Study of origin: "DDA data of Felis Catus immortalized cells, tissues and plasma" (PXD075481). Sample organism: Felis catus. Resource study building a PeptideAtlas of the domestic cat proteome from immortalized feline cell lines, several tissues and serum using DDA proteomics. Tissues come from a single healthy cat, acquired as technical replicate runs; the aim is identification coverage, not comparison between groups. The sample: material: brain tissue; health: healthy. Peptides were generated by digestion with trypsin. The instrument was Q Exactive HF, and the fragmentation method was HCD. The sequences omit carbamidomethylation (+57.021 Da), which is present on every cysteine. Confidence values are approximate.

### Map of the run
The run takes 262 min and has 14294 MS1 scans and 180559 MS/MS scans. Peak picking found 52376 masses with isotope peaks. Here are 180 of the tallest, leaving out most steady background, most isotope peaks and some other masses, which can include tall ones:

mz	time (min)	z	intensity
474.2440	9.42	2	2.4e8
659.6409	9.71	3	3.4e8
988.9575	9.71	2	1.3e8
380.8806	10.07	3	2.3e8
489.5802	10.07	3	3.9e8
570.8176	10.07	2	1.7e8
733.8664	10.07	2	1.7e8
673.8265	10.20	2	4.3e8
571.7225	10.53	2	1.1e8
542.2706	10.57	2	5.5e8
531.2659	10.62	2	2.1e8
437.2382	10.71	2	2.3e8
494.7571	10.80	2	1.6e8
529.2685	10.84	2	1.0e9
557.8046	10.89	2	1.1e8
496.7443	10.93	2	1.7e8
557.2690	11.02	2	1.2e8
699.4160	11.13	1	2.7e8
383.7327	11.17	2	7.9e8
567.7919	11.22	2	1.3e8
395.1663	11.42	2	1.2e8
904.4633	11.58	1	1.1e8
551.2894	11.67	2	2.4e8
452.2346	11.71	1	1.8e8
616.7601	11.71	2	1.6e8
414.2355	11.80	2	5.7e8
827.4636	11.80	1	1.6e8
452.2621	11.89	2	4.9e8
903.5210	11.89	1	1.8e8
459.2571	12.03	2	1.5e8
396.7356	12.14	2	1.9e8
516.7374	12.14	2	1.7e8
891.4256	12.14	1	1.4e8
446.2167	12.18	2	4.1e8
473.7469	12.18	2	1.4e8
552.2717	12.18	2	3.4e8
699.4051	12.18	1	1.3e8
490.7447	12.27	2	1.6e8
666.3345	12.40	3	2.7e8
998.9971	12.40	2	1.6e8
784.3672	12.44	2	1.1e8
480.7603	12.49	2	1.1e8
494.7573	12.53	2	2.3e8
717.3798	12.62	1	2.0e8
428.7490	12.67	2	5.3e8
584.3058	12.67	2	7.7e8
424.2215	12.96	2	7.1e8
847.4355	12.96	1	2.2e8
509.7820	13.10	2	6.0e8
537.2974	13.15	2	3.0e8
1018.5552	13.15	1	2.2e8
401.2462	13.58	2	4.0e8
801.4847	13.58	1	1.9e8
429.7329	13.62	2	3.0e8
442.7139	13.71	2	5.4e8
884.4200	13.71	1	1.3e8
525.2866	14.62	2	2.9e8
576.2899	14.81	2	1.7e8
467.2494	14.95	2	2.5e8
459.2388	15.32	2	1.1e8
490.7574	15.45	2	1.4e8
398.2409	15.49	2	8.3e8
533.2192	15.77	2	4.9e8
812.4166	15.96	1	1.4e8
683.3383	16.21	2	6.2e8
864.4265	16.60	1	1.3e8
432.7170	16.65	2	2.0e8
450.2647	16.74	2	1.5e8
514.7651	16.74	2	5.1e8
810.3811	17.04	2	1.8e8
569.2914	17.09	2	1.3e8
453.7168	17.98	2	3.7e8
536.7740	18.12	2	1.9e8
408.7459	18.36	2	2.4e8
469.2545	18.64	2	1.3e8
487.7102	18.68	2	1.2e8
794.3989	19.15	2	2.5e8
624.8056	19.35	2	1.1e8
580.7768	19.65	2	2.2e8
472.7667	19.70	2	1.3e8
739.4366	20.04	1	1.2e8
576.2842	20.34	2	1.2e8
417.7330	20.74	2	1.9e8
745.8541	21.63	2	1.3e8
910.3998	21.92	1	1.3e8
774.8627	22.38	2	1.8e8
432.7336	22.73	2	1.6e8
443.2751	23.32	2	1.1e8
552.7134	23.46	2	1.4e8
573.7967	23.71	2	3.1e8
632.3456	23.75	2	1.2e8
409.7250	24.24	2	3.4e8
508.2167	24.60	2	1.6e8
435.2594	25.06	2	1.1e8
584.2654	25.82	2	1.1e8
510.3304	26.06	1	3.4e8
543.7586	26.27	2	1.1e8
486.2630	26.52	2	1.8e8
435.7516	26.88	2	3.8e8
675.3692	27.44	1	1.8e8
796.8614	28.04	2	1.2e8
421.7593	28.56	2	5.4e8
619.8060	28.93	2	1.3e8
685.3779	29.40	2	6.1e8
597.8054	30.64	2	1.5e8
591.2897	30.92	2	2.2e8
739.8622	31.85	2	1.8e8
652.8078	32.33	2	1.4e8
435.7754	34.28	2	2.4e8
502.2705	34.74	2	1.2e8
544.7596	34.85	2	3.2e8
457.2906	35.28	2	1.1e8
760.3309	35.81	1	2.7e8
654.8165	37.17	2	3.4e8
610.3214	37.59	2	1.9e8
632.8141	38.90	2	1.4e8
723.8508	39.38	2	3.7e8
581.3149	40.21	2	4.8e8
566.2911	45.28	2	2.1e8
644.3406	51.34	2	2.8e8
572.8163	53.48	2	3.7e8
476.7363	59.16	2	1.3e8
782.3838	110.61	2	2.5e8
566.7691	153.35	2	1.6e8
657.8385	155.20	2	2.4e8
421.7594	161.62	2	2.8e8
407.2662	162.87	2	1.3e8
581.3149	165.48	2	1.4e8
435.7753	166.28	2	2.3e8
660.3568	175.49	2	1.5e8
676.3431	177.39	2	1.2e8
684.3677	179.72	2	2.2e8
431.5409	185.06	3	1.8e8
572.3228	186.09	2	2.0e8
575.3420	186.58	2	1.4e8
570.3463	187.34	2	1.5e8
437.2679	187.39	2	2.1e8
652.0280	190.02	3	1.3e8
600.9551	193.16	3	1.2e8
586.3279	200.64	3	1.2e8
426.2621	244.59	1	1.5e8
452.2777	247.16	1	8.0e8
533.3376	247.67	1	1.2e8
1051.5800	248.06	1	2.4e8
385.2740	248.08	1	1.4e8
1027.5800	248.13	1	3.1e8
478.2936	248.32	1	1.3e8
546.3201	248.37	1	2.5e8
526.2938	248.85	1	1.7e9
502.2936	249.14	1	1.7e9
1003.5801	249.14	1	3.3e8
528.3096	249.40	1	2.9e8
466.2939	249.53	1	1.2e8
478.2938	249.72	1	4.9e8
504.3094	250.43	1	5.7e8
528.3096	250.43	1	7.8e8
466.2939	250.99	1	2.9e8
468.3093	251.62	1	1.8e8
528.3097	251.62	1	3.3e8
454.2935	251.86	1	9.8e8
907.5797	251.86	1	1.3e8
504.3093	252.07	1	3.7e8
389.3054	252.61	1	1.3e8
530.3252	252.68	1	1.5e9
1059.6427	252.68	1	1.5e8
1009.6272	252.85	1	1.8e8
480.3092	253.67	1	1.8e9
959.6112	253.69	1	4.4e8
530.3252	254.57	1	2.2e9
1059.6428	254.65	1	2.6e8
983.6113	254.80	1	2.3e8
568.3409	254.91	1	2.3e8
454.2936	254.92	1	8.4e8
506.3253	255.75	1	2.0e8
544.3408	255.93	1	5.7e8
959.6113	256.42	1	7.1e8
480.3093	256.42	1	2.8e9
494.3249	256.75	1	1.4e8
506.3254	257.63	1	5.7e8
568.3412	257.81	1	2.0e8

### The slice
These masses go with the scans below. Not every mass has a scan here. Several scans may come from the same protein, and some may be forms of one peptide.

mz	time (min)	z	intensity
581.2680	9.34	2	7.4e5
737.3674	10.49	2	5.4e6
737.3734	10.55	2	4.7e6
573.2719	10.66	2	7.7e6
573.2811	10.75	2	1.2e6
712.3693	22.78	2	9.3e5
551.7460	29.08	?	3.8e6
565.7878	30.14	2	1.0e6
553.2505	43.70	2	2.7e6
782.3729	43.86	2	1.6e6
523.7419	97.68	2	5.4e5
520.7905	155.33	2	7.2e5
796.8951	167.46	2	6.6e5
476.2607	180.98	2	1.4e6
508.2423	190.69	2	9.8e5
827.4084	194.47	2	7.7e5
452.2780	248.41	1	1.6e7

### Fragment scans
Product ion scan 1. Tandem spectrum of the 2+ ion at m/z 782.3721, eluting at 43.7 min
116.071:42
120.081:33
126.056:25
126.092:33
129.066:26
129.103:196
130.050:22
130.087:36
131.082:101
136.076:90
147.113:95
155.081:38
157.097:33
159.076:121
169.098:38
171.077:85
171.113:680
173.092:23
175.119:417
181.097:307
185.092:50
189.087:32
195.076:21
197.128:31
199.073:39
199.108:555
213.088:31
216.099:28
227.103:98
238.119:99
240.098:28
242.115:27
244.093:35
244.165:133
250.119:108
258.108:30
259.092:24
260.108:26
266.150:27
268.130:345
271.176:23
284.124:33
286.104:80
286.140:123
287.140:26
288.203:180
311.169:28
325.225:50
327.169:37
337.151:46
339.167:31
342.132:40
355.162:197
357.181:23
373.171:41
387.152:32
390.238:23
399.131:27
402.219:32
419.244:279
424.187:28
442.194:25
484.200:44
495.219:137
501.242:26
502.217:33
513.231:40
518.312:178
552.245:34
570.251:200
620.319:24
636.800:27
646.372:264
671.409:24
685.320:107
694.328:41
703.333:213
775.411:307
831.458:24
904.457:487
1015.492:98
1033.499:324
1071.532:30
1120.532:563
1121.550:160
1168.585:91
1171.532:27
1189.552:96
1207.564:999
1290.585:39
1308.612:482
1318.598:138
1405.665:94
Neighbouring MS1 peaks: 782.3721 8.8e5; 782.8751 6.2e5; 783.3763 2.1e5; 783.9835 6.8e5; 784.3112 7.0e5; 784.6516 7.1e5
Candidate: ASPTSSEEEQVMLR (confident)
Protein: phosphatidylinositol-3,4-bisphosphate 4-phosphatase (INPP4A, A0ABI7W786)
Explained peaks:
- a2, 131.082
- int. SP-CO, 157.097
- b2, 159.076
- int. TS-H2O, 171.077
- int. PT-CO, 171.113
- y1, 175.119
- int. PT-H2O, 181.097
- int. SP, 185.092
- int. TS, 189.087
- int. PT, 199.108
- b3-H2O, 238.119
- int. EQ-H2O, 240.098
- int. EQ, 258.108
- int. EE, 259.092
- int. SPT-H2O, 268.130
- y2-NH3, 271.176
- int. SPT, 286.140
- y2, 288.203
- b4-H2O, 339.167
- b4, 357.181
- int. SPTS, 373.171
- int. EEQ, 387.152
- y3-NH3, 402.219
- y3, 419.244
- int. PTSSE, 502.217
- b6-H2O, 513.231
- y4, 518.312
- y5, 646.372
- y12-H2O^2, 694.328
- y12^2, 703.333
- y6, 775.411
- y7, 904.457
- y8-H2O, 1015.492
- y8, 1033.499
- y9, 1120.532
- y10-H2O, 1189.552
- y10, 1207.564
- y11, 1308.612
- y12, 1405.665

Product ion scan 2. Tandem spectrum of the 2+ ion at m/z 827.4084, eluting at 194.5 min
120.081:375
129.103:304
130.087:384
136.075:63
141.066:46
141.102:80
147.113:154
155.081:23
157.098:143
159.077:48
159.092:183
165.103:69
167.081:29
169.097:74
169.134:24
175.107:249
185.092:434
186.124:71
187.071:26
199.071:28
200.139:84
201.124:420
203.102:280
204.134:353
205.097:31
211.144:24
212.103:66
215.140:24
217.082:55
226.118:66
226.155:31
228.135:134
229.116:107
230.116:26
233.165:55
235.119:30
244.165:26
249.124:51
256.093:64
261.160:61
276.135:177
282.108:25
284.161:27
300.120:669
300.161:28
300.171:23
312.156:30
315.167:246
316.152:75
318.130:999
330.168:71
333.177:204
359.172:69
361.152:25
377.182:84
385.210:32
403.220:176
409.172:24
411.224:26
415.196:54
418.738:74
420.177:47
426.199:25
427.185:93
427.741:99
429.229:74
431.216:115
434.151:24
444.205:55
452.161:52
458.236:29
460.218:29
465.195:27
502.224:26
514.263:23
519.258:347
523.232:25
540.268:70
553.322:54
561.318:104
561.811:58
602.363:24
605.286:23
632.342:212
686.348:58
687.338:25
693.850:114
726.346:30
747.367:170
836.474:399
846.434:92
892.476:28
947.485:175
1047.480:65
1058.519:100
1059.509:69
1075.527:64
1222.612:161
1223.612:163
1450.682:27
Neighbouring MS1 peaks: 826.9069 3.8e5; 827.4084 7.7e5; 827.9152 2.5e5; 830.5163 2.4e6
Candidate: TTDIFQTVDLWEGK with an M+1 precursor (leaning); alternatively TTDIFQ(deam)TVDLWEGK (doubtful)
Either deamidation, or the instrument picked a heavier isotope.
Protein: Transgelin (TAGLN3, A0ABI7XER0)
Explained peaks (first sequence):
- imm. F, 120.081
- y1-H2O, 129.103
- y1-NH3, 130.087
- y1, 147.113
- int. EG-CO, 159.077
- imm. W, 159.092
- a2, 175.107
- b2-H2O, 185.092
- y2-H2O, 186.124
- int. EG, 187.071
- int. TD-H2O, 199.071
- int. TV, 201.124
- b2, 203.102
- y2, 204.134
- int. QT-H2O, 212.103
- int. TD, 217.082
- int. DI, 229.116
- int. QT, 230.116
- int. IF-CO, 233.165
- int. IF, 261.160
- int. FQ, 276.135
- b3-H2O, 300.120
- int. LW, 300.171
- int. TDI-H2O, 312.156
- y3-H2O, 315.167
- y3-NH3, 316.152
- b3, 318.130
- int. TDI, 330.168
- y3, 333.177
- int. FQT-H2O, 359.172
- int. FQT, 377.182
- a4, 403.220
- int. DLW, 415.196
- b4, 431.216
- int. VDLW, 514.263
- y4, 519.258
- y5, 632.342
- y6, 747.367
- y7, 846.434
- y8, 947.485
- y9-NH3, 1058.519
- y10, 1222.612
- y10 iso1, 1223.612

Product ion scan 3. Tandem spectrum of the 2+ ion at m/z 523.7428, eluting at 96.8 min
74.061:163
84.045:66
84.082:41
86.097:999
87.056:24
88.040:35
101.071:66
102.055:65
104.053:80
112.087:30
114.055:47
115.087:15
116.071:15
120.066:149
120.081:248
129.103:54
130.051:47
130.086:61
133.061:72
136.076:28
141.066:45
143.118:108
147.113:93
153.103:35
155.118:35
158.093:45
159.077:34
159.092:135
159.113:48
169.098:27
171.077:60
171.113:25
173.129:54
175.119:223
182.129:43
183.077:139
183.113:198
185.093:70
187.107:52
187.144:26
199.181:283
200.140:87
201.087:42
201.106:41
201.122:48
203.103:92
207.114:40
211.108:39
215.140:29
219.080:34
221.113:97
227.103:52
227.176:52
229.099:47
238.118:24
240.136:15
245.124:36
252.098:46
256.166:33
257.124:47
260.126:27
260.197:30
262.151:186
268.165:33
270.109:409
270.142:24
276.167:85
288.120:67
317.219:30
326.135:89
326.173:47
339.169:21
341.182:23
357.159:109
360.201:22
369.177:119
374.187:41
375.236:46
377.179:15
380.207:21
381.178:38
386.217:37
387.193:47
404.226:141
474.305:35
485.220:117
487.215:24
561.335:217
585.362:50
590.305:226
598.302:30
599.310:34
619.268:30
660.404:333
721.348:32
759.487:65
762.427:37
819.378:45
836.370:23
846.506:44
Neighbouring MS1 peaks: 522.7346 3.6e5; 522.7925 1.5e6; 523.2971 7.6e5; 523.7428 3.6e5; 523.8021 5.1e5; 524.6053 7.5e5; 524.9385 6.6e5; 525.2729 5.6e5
Candidate: (pyro)-QVDMWQTR (confident)
Protein: Transmembrane protein 65 (TMEM65, A0ABI7YIX9)
Explained peaks:
- imm. T, 74.061
- a1, 84.045
- imm. D, 88.040
- imm. Q, 101.071
- imm. M, 104.053
- imm. R-NH3, 112.087
- y1-NH3, 158.093
- imm. W, 159.092
- y1, 175.119
- a2, 183.113
- b2, 211.108
- y2, 276.167
- b3, 326.135
- y3-H2O, 386.217
- y3, 404.226
- y4, 590.305
- y5, 721.348
- y6, 836.370

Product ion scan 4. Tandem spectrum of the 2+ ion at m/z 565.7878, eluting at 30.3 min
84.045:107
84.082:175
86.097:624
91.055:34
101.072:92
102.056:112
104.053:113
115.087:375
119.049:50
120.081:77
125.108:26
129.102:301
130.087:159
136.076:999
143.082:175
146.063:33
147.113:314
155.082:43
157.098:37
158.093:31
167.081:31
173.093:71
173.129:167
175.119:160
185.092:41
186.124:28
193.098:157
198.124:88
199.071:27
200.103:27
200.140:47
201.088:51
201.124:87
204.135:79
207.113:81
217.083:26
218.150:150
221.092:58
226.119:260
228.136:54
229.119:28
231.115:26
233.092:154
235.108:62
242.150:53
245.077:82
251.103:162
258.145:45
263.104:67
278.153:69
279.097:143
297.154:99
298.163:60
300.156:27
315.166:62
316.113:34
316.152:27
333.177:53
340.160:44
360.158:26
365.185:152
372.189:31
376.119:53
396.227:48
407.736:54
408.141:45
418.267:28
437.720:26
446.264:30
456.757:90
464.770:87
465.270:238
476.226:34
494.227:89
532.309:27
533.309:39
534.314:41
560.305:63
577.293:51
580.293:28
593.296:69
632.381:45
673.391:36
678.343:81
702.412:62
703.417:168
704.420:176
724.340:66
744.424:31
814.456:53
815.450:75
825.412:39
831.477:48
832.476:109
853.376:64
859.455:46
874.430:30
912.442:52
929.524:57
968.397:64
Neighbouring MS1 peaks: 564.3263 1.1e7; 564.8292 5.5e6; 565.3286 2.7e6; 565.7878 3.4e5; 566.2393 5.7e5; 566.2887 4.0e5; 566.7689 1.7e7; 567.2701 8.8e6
Candidate: AAEDALNIEGK (confident)
Protein: AAA+ ATPase domain-containing protein (SPG7, A0ABI7VR25)
Explained peaks:
- imm. E-H2O, 84.045
- imm. K-NH3, 84.082
- imm. L/I, 86.097
- imm. E, 102.056
- a2, 115.087
- y1-H2O, 129.102
- y1-NH3, 130.087
- b2, 143.082
- y1, 147.113
- y2-H2O, 186.124
- y2, 204.135
- int. DAL, 300.156
- y3-H2O, 315.166
- int. AED, 316.113
- y3-NH3, 316.152
- y3, 333.177
- y4, 446.264
- y5, 560.305
- y6, 673.391
- y7, 744.424
- y8, 859.455
Probably mixed in: YDEMVESMK/2 at m/z 566.24, with y2 278.153, b2 279.097, y3 365.185, b3 408.141, y4 494.227, y5 593.296, y6 724.340, y7 853.376

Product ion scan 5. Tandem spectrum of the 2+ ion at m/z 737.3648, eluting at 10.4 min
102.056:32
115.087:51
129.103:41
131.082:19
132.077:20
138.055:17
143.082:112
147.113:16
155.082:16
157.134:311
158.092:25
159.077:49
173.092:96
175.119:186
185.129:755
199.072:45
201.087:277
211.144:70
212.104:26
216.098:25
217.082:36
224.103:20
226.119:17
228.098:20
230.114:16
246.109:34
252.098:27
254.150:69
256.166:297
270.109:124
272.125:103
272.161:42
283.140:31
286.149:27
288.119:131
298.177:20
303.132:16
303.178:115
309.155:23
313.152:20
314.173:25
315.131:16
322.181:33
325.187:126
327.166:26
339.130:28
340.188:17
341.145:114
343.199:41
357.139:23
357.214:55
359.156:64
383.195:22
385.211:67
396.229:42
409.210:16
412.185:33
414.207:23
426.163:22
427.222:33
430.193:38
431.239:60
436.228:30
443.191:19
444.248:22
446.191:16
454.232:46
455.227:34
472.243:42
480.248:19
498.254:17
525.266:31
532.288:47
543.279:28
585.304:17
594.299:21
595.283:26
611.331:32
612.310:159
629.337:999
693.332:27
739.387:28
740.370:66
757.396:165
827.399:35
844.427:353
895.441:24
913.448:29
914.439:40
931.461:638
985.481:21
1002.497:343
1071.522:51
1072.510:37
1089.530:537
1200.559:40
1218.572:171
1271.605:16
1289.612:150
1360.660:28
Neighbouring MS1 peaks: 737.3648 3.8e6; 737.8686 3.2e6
Candidate: LAAESASSQPTQQR (confident)
Protein: ZZ-type domain-containing protein (DTNA, A0ABI7XIL1)
Explained peaks:
- imm. E, 102.056
- int. AA-CO, 115.087
- int. SA-CO, 131.082
- int. AA, 143.082
- a2, 157.134
- y1-NH3, 158.092
- int. SA, 159.077
- int. AE-CO, 173.092
- y1, 175.119
- b2, 185.129
- int. ES-H2O, 199.072
- int. AE, 201.087
- int. TQ-H2O, 212.104
- int. SQ, 216.098
- int. ES, 217.082
- int. QP, 226.119
- int. SAS-H2O, 228.098
- int. TQ, 230.114
- int. SAS, 246.109
- b3, 256.166
- int. AES-H2O, 270.109
- int. AAE, 272.125
- y2-NH3, 286.149
- int. AES, 288.119
- int. SSQ, 303.132
- y2, 303.178
- int. QPT-H2O, 309.155
- int. SQP, 313.152
- int. QPT, 327.166
- a4, 357.214
- int. AAES, 359.156
- b4, 385.211
- y3-NH3, 414.207
- y3, 431.239
- a5, 444.248
- b5-H2O, 454.232
- int. QPTQ, 455.227
- b5, 472.243
- b6-H2O, 525.266
- y4, 532.288
- b6, 543.279
- y5-H2O, 611.331
- y5, 629.337
- y6-H2O, 739.387
- y6-NH3, 740.370
- y6, 757.396
- y7, 844.427
- y8-H2O, 913.448
- y8-NH3, 914.439
- y8, 931.461
- y9, 1002.497
- y10-H2O, 1071.522
- y10-NH3, 1072.510
- y10, 1089.530
- y11-H2O, 1200.559
- y11, 1218.572
- y12-H2O, 1271.605
- y12, 1289.612
- y13, 1360.660

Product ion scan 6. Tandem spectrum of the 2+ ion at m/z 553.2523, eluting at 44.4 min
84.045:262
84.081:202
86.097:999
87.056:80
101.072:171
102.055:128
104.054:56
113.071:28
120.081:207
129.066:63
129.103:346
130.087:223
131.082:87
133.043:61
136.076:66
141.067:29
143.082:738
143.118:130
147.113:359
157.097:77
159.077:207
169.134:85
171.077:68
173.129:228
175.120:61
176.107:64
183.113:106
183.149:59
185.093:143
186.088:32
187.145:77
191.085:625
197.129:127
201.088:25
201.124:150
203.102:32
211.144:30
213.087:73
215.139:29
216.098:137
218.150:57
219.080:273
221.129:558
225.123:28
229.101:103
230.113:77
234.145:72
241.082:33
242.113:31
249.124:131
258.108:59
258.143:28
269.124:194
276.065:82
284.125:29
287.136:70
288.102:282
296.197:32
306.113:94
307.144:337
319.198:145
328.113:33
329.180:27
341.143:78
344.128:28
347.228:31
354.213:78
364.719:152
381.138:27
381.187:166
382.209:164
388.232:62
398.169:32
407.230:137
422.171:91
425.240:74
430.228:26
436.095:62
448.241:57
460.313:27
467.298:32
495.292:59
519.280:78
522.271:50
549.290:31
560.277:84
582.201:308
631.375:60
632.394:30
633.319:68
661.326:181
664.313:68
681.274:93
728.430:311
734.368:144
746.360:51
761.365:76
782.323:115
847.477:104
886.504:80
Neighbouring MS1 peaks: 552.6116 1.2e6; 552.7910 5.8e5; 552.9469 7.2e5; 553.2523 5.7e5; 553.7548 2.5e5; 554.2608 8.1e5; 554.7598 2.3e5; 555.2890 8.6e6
Candidate: (pyro)-QLVTVCDCK (confident)
Protein: phosphatidylinositol-3,4-bisphosphate 4-phosphatase (INPP4A, A0ABI7W786)
Explained peaks:
- a1, 84.045
- imm. K-NH3, 84.081
- imm. L/I, 86.097
- imm. Q, 101.072
- y1-H2O, 129.103
- y1-NH3, 130.087
- imm. C(cam), 133.043
- y1, 147.113
- a2, 197.129
- b2, 225.123
- a3, 296.197
- y2, 307.144
- y5^2, 341.143
- b4-H2O, 407.230
- y3, 422.171
- b4, 425.240
- int. CDC, 436.095
- y4, 582.201
- y5, 681.274
- y6, 782.323

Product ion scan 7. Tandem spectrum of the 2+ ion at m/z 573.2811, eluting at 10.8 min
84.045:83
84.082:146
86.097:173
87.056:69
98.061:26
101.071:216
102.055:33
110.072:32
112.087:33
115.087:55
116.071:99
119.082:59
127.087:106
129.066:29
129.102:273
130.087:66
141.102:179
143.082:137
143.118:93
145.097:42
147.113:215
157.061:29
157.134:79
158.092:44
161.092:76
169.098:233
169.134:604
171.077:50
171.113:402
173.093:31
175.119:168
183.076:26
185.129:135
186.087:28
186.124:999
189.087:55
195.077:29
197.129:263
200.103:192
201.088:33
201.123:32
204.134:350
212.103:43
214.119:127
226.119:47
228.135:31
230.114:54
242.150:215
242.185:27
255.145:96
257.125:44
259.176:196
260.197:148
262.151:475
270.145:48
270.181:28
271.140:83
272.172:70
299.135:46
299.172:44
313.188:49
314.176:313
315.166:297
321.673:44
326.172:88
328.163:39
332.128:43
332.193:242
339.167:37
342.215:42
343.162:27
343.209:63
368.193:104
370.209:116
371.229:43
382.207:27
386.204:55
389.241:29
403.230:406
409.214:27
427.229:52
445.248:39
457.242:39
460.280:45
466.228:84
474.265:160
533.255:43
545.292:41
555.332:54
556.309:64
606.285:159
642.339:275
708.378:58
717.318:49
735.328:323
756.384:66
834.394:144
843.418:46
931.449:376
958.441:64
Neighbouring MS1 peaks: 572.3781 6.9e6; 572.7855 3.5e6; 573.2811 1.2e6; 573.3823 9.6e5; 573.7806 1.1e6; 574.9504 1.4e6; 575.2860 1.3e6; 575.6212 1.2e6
Candidate: STNSNPAMAPR (fairly confident)
Protein: Somatostatin (SST, A0ABI7ZXL7)
Explained peaks:
- imm. N, 87.056
- imm. R-NH3, 112.087
- y1-NH3, 158.092
- a2, 161.092
- b2-H2O, 171.077
- y1, 175.119
- b2, 189.087
- y2-NH3, 255.145
- y2, 272.172
- y6^2, 321.673
- y3, 343.209
- y5, 545.292
- y6, 642.339
- y7, 756.384
- y8, 843.418
Probably mixed in: NVPVETQDSR/2 at m/z 572.78, with b2 214.119, y2 262.151, y5 606.285, y6 735.328, y7 834.394, y8 931.449

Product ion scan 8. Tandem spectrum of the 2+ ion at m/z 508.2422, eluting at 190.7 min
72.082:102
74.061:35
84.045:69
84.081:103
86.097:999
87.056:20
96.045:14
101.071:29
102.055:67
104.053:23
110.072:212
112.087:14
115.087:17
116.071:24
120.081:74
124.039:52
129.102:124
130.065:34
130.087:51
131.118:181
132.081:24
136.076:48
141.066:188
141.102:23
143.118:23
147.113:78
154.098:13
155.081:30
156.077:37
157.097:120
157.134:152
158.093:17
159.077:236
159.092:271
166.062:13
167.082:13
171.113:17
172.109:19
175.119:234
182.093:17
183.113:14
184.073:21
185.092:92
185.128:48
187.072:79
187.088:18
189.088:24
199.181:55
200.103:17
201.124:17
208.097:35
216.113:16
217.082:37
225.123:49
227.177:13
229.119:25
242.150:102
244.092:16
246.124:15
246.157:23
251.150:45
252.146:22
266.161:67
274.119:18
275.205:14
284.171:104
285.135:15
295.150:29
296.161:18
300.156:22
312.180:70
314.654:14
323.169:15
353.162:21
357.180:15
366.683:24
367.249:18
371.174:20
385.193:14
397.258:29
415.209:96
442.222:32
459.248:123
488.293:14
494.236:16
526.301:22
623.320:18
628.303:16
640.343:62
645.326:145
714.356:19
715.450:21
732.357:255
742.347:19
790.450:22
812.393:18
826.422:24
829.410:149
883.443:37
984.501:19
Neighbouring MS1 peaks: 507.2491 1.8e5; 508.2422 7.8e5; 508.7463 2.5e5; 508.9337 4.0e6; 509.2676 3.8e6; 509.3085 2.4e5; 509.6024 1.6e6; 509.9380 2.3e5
Candidate: GEPSWFHR (confident)
Protein: Transgelin (TAGLN3, A0ABI7XER0)
Explained peaks:
- imm. E-H2O, 84.045
- imm. E, 102.055
- imm. H, 110.072
- imm. R-NH3, 112.087
- imm. F, 120.081
- y1-NH3, 158.093
- a2, 159.077
- imm. W, 159.092
- y1, 175.119
- b2, 187.072
- y2-NH3, 295.150
- y2, 312.180
- y4-NH3^2, 314.654
- y4^2, 323.169
- int. PSW-H2O, 353.162
- y5^2, 366.683
- int. PSW, 371.174
- y6^2, 415.209
- y3-NH3, 442.222
- y3, 459.248
- y4-NH3, 628.303
- y4, 645.326
- y5, 732.357
- y6, 829.410
Probably mixed in: LQALDTGWNELHK/3 at m/z 508.94, with y1 147.113, b2 242.150, y2 284.171, y3 397.258, y4 526.301, y5 640.343, y6 826.422, y7 883.443

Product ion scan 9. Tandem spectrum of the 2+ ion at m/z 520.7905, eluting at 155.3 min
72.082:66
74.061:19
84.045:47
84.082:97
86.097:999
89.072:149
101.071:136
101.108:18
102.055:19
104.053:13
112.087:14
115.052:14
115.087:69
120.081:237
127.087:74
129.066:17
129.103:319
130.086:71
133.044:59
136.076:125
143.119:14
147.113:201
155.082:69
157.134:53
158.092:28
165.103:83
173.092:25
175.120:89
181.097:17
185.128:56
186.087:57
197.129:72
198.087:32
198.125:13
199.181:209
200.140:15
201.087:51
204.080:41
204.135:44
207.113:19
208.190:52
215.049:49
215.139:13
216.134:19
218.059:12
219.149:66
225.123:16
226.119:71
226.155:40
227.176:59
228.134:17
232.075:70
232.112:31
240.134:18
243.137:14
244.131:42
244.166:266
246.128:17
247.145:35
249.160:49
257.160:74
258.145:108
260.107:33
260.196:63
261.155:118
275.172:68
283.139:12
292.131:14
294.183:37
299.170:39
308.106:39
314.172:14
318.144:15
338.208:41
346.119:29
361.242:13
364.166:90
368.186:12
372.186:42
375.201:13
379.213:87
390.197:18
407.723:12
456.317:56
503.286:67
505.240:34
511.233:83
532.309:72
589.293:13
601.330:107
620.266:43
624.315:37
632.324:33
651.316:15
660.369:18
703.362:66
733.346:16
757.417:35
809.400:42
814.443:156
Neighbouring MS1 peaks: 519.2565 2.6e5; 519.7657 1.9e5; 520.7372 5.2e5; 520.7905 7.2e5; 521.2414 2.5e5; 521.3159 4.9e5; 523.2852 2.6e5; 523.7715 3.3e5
Candidate: (pyro)-QLIAELENK (confident)
Protein: ZZ-type domain-containing protein (DTNA, A0ABI7XIL1)
Explained peaks:
- a1, 84.045
- imm. K-NH3, 84.082
- imm. L/I, 86.097
- imm. Q, 101.071
- imm. K, 101.108
- imm. E, 102.055
- y1-H2O, 129.103
- y1-NH3, 130.086
- y1, 147.113
- a2, 197.129
- b2-H2O, 207.113
- b2, 225.123
- y4-H2O^2, 243.137
- y2-NH3, 244.131
- y2, 261.155
- int. IAE, 314.172
- b3, 338.208
- y3-H2O, 372.186
- y3, 390.197
- y4, 503.286
- y5, 632.324
- y6, 703.362

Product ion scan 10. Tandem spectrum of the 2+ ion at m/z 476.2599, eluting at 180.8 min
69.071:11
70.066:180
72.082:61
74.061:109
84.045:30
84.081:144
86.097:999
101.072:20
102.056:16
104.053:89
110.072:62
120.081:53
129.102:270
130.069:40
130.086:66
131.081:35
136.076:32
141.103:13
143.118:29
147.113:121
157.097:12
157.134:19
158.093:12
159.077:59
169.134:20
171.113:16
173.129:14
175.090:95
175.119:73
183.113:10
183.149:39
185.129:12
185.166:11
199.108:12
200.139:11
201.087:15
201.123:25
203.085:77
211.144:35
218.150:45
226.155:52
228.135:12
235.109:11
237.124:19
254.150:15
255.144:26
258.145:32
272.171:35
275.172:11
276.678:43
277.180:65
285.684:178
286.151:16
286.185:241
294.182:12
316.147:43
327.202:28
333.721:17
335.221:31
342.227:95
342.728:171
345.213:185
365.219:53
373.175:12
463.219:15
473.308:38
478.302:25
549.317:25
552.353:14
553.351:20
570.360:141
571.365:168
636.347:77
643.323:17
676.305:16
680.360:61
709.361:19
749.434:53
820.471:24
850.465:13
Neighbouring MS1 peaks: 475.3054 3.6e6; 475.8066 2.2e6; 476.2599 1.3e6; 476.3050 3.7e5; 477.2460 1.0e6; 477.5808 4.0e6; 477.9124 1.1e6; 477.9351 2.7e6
Candidate: TGISDIFAK (confident)
Protein: Nucleolin (NCL, A0ABI7ZIZ4)
Explained peaks:
- a1, 74.061
- imm. K-NH3, 84.081
- imm. L/I, 86.097
- imm. F, 120.081
- y1-H2O, 129.102
- y1-NH3, 130.086
- a2, 131.081
- y1, 147.113
- b2, 159.077
- y2-H2O, 200.139
- y2-NH3, 201.123
- y2, 218.150
- b3-H2O, 254.150
- int. GIS, 258.145
- y3, 365.219
- int. GISD, 373.175
- int. SDIF, 463.219
- y4, 478.302
- y6, 680.360
- y8, 850.465

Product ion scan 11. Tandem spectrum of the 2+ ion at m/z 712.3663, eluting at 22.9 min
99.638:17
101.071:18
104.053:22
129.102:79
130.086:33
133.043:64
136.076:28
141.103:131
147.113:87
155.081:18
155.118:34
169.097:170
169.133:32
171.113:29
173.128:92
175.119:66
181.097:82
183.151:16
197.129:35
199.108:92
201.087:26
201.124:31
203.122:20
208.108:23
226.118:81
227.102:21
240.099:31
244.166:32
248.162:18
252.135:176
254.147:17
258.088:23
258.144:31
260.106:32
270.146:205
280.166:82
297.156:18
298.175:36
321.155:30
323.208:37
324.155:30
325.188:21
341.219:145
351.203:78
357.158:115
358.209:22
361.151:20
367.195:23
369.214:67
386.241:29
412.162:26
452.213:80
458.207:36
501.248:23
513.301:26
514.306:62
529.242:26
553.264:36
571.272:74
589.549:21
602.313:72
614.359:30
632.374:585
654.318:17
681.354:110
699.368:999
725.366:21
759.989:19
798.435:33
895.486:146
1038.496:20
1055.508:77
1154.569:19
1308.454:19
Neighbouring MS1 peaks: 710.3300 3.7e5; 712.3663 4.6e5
Candidate: APTVCPVPPEQTK (confident)
Protein: non-specific serine/threonine protein kinase (CDC42BPA, A0ABI7X0I4)
Explained peaks:
- imm. Q, 101.071
- y1-H2O, 129.102
- y1-NH3, 130.086
- imm. C(cam), 133.043
- a2, 141.103
- y1, 147.113
- b2, 169.097
- int. PV-CO, 169.133
- int. PT-CO, 171.113
- int. TV-CO, 173.128
- int. PT-H2O, 181.097
- int. PV, 197.129
- int. PT, 199.108
- int. TV, 201.124
- int. PE, 227.102
- y2, 248.162
- b3-H2O, 252.135
- int. VC, 260.106
- b3, 270.146
- int. PTV-H2O, 280.166
- int. PTV, 298.175
- int. PPE, 324.155
- a4, 341.219
- b4-H2O, 351.203
- int. VCP, 357.158
- y3-H2O, 358.209
- b4, 369.214
- int. PPEQ, 452.213
- int. PTVC, 458.207
- a5, 501.248
- b5, 529.242
- int. PPEQT, 553.264
- y5, 602.313
- y6-H2O, 681.354
- y6, 699.368
- b7, 725.366
- y7, 798.435
- y8, 895.486
- y9-NH3, 1038.496
- y9, 1055.508
- y10, 1154.569

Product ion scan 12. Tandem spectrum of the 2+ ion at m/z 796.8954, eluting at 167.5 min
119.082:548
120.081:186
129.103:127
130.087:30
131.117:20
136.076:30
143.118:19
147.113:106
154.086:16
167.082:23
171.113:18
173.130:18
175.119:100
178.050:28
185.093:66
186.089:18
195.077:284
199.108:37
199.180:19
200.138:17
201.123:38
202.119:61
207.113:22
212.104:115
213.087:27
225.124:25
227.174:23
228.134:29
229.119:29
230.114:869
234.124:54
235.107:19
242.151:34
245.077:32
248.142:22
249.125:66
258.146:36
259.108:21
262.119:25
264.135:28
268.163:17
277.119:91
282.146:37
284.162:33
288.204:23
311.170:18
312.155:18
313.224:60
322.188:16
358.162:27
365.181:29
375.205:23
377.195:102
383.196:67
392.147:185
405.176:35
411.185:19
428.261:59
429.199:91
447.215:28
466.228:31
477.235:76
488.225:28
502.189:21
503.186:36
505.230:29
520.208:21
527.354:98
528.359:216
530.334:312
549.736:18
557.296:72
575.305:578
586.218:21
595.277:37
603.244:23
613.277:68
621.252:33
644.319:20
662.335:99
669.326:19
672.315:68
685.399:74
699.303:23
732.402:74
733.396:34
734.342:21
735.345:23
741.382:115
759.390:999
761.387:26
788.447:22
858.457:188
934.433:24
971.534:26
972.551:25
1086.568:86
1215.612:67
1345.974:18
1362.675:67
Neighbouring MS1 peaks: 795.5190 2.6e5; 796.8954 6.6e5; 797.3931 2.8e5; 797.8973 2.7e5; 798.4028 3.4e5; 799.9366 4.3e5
Candidate: TQFEDLVPSPTTEK with an M+1 precursor (confident)
Protein: ZZ-type domain-containing protein (DTNA, A0ABI7XIL1)
Explained peaks:
- imm. F, 120.081
- y1-H2O, 129.103
- y1-NH3, 130.087
- y1, 147.113
- int. PS-H2O, 167.082
- int. PT-CO, 171.113
- int. PS, 185.093
- int. PT, 199.108
- int. DL-CO, 201.123
- a2, 202.119
- b2-H2O, 212.104
- b2-NH3, 213.087
- int. DL, 229.119
- b2, 230.114
- int. ED, 245.077
- int. FE-CO, 249.125
- y2-H2O, 258.146
- int. FE-H2O, 259.108
- int. PSP-H2O, 264.135
- int. FE, 277.119
- int. PSP, 282.146
- int. VPS, 284.162
- int. EDL, 358.162
- int. PSPT, 383.196
- int. FED, 392.147
- int. QFE, 405.176
- int. PTTE, 429.199
- int. FEDL, 505.230
- int. QFED, 520.208
- y5-H2O, 557.296
- y5, 575.305
- b5-H2O, 603.244
- b5, 621.252
- y6-H2O, 644.319
- y6, 662.335
- b6, 734.342
- b6 iso1, 735.345
- y7-H2O, 741.382
- y7, 759.390
- y8, 858.457
- y9, 971.534
- y10, 1086.568
- y12, 1362.675

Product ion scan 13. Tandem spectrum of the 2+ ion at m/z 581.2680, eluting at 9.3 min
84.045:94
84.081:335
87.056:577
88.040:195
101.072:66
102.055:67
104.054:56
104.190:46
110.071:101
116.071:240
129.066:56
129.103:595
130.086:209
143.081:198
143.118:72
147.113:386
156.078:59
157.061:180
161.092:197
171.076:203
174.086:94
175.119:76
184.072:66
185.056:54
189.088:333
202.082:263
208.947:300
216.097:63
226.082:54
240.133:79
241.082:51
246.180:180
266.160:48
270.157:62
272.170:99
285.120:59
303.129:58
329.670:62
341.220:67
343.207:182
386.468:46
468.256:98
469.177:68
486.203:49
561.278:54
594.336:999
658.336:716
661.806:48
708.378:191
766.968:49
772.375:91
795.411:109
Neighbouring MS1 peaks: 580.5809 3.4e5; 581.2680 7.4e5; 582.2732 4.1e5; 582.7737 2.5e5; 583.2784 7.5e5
Relative to scan 7, the neutral mass is about 15.97 Da heavier. Shared peaks include scan 7's b2, y1, y2 and y3. Shifted by that mass, divided by the ion's charge: that scan's y5 to 561.278, y6^2 to 329.670, y7 to 772.375.
Candidate: STNSNPAM(ox)APR (confident)
Protein: Somatostatin (SST, A0ABI7ZXL7)
Explained peaks:
- imm. N, 87.056
- imm. M, 104.054
- a2, 161.092
- b2-H2O, 171.076
- y1, 175.119
- b2, 189.088
- y2, 272.170
- b3-H2O, 285.120
- b3, 303.129
- y6^2, 329.670
- y3, 343.207
- b5-H2O, 486.203
- y5, 561.278
- y6-CH4SO, 594.336
- y6, 658.336
- y7-CH4SO, 708.378
- y7, 772.375
- y8-CH4SO, 795.411

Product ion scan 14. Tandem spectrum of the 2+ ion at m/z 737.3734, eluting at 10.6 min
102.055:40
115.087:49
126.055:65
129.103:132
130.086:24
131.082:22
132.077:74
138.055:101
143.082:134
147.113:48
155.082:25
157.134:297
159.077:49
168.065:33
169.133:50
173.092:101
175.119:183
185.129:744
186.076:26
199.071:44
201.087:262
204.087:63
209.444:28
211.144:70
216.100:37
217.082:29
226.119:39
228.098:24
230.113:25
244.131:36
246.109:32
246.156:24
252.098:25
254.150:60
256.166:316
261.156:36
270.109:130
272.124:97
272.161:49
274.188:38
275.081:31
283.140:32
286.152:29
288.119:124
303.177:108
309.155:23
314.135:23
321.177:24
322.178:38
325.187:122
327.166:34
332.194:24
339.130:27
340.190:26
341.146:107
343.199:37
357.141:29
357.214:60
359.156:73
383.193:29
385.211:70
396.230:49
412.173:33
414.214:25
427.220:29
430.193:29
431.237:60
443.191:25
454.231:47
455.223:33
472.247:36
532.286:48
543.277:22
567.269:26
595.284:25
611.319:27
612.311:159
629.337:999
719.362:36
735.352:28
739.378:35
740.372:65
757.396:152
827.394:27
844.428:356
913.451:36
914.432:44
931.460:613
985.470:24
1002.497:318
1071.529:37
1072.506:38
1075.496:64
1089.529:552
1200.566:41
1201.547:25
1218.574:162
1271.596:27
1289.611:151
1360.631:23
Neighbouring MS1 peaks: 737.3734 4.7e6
The same precursor as scan 5 and at about the same time. Recurring here: that scan's y5, y6, y7, y8, y9, y10, y11 and y12.
Candidate: LAAESASSQPTQQR (confident)
Protein: ZZ-type domain-containing protein (DTNA, A0ABI7XIL1)
Explained peaks:
- imm. E, 102.055
- int. AA-CO, 115.087
- int. SA-CO, 131.082
- int. AA, 143.082
- a2, 157.134
- int. SA, 159.077
- int. AE-CO, 173.092
- y1, 175.119
- b2, 185.129
- int. ES-H2O, 199.071
- int. AE, 201.087
- int. SQ, 216.100
- int. ES, 217.082
- int. QP, 226.119
- int. SAS-H2O, 228.098
- int. TQ, 230.113
- int. SAS, 246.109
- b3, 256.166
- int. AES-H2O, 270.109
- int. AAE, 272.124
- y2-NH3, 286.152
- int. AES, 288.119
- y2, 303.177
- int. QPT-H2O, 309.155
- int. QPT, 327.166
- a4, 357.214
- int. AAES, 359.156
- b4, 385.211
- y3-NH3, 414.214
- y3, 431.237
- b5-H2O, 454.231
- int. QPTQ, 455.223
- y4, 532.286
- b6, 543.277
- y5, 629.337
- y6-H2O, 739.378
- y6-NH3, 740.372
- y6, 757.396
- b9-H2O, 827.394
- y7, 844.428
- y8-H2O, 913.451
- y8-NH3, 914.432
- y8, 931.460
- y9-NH3, 985.470
- y9, 1002.497
- y10-NH3, 1072.506
- y10, 1089.529
- y11-H2O, 1200.566
- y11-NH3, 1201.547
- y11, 1218.574
- y12-H2O, 1271.596
- y12, 1289.611

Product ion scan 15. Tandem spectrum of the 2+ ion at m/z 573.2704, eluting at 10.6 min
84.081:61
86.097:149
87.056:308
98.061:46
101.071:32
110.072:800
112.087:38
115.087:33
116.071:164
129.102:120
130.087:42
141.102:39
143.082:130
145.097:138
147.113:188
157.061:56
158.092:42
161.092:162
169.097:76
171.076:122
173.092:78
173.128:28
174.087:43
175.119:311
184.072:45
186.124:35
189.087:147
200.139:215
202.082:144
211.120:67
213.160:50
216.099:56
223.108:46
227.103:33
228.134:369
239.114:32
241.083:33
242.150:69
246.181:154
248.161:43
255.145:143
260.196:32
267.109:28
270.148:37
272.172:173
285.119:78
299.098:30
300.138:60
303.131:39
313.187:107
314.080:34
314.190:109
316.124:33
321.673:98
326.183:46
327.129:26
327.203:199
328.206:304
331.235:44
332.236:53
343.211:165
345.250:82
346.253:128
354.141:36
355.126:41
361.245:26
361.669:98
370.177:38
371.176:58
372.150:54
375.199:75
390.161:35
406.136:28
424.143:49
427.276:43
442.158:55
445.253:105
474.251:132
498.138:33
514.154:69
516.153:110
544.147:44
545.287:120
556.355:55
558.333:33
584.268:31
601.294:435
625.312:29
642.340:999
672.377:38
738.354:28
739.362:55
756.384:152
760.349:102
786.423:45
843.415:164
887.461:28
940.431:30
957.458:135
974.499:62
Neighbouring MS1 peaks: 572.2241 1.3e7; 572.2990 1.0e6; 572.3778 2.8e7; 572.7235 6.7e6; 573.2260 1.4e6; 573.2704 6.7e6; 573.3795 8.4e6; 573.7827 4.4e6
The same precursor as scan 7 and at about the same time. The peaks in common include that scan's y1, y2, y3, y5, y6, y6^2, y7 and y8.
Candidate: STNSNPAMAPR (confident)
Protein: Somatostatin (SST, A0ABI7ZXL7)
Explained peaks:
- imm. N, 87.056
- imm. R-NH3, 112.087
- y1-NH3, 158.092
- a2, 161.092
- b2-H2O, 171.076
- y1, 175.119
- b2, 189.087
- y2-NH3, 255.145
- y2, 272.172
- b3-H2O, 285.119
- int. PAM, 300.138
- b3, 303.131
- int. NSN, 316.124
- y6^2, 321.673
- y3-NH3, 326.183
- y3, 343.211
- int. PAMA, 371.176
- b4-H2O, 372.150
- b4, 390.161
- y4, 474.251
- y5, 545.287
- y6-NH3, 625.312
- y6, 642.340
- y7-NH3, 739.362
- y7, 756.384
- y8, 843.415
- y9-NH3, 940.431
- y9, 957.458

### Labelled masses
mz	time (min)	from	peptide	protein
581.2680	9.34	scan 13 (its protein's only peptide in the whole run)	STNSNPAM(ox)APR	SST (rests on one peptide)
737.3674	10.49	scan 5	LAAESASSQPTQQR	DTNA
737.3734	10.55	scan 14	LAAESASSQPTQQR	DTNA
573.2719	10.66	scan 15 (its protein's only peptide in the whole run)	STNSNPAMAPR	SST (rests on one peptide)
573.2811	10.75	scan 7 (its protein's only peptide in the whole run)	STNSNPAMAPR	SST (rests on one peptide)
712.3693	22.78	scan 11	APTVCPVPPEQTK	CDC42BPA
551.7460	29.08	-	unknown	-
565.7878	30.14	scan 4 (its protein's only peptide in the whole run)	AAEDALNIEGK	SPG7 (rests on one peptide)
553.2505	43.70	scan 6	(pyro)-QLVTVCDCK	INPP4A
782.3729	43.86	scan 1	ASPTSSEEEQVMLR	INPP4A
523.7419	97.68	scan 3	(pyro)-QVDMWQTR	TMEM65
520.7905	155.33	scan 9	(pyro)-QLIAELENK	DTNA
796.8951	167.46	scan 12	TQFEDLVPSPTTEK with an M+1 precursor	DTNA
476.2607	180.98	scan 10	TGISDIFAK	NCL
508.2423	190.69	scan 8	GEPSWFHR	TAGLN3
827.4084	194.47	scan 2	TTDIFQTVDLWEGK with an M+1 precursor (uncertain)	TAGLN3
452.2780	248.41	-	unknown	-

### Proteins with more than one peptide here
- Scans 1 and 6: 2 peptides of phosphatidylinositol-3,4-bisphosphate 4-phosphatase (INPP4A, A0ABI7W786). These scans cover residues 458-466 and 487-500 of its 994 residues.
- Scans 2 and 8: 2 peptides of Transgelin (TAGLN3, A0ABI7XER0). These scans cover residues 107-120 and 146-153 of its 199 residues.
- Scans 5, 9, 12 and 14: 3 peptides of ZZ-type domain-containing protein (DTNA, A0ABI7XIL1). These scans cover residues 471-484, 501-509 and 681-694 of its 787 residues.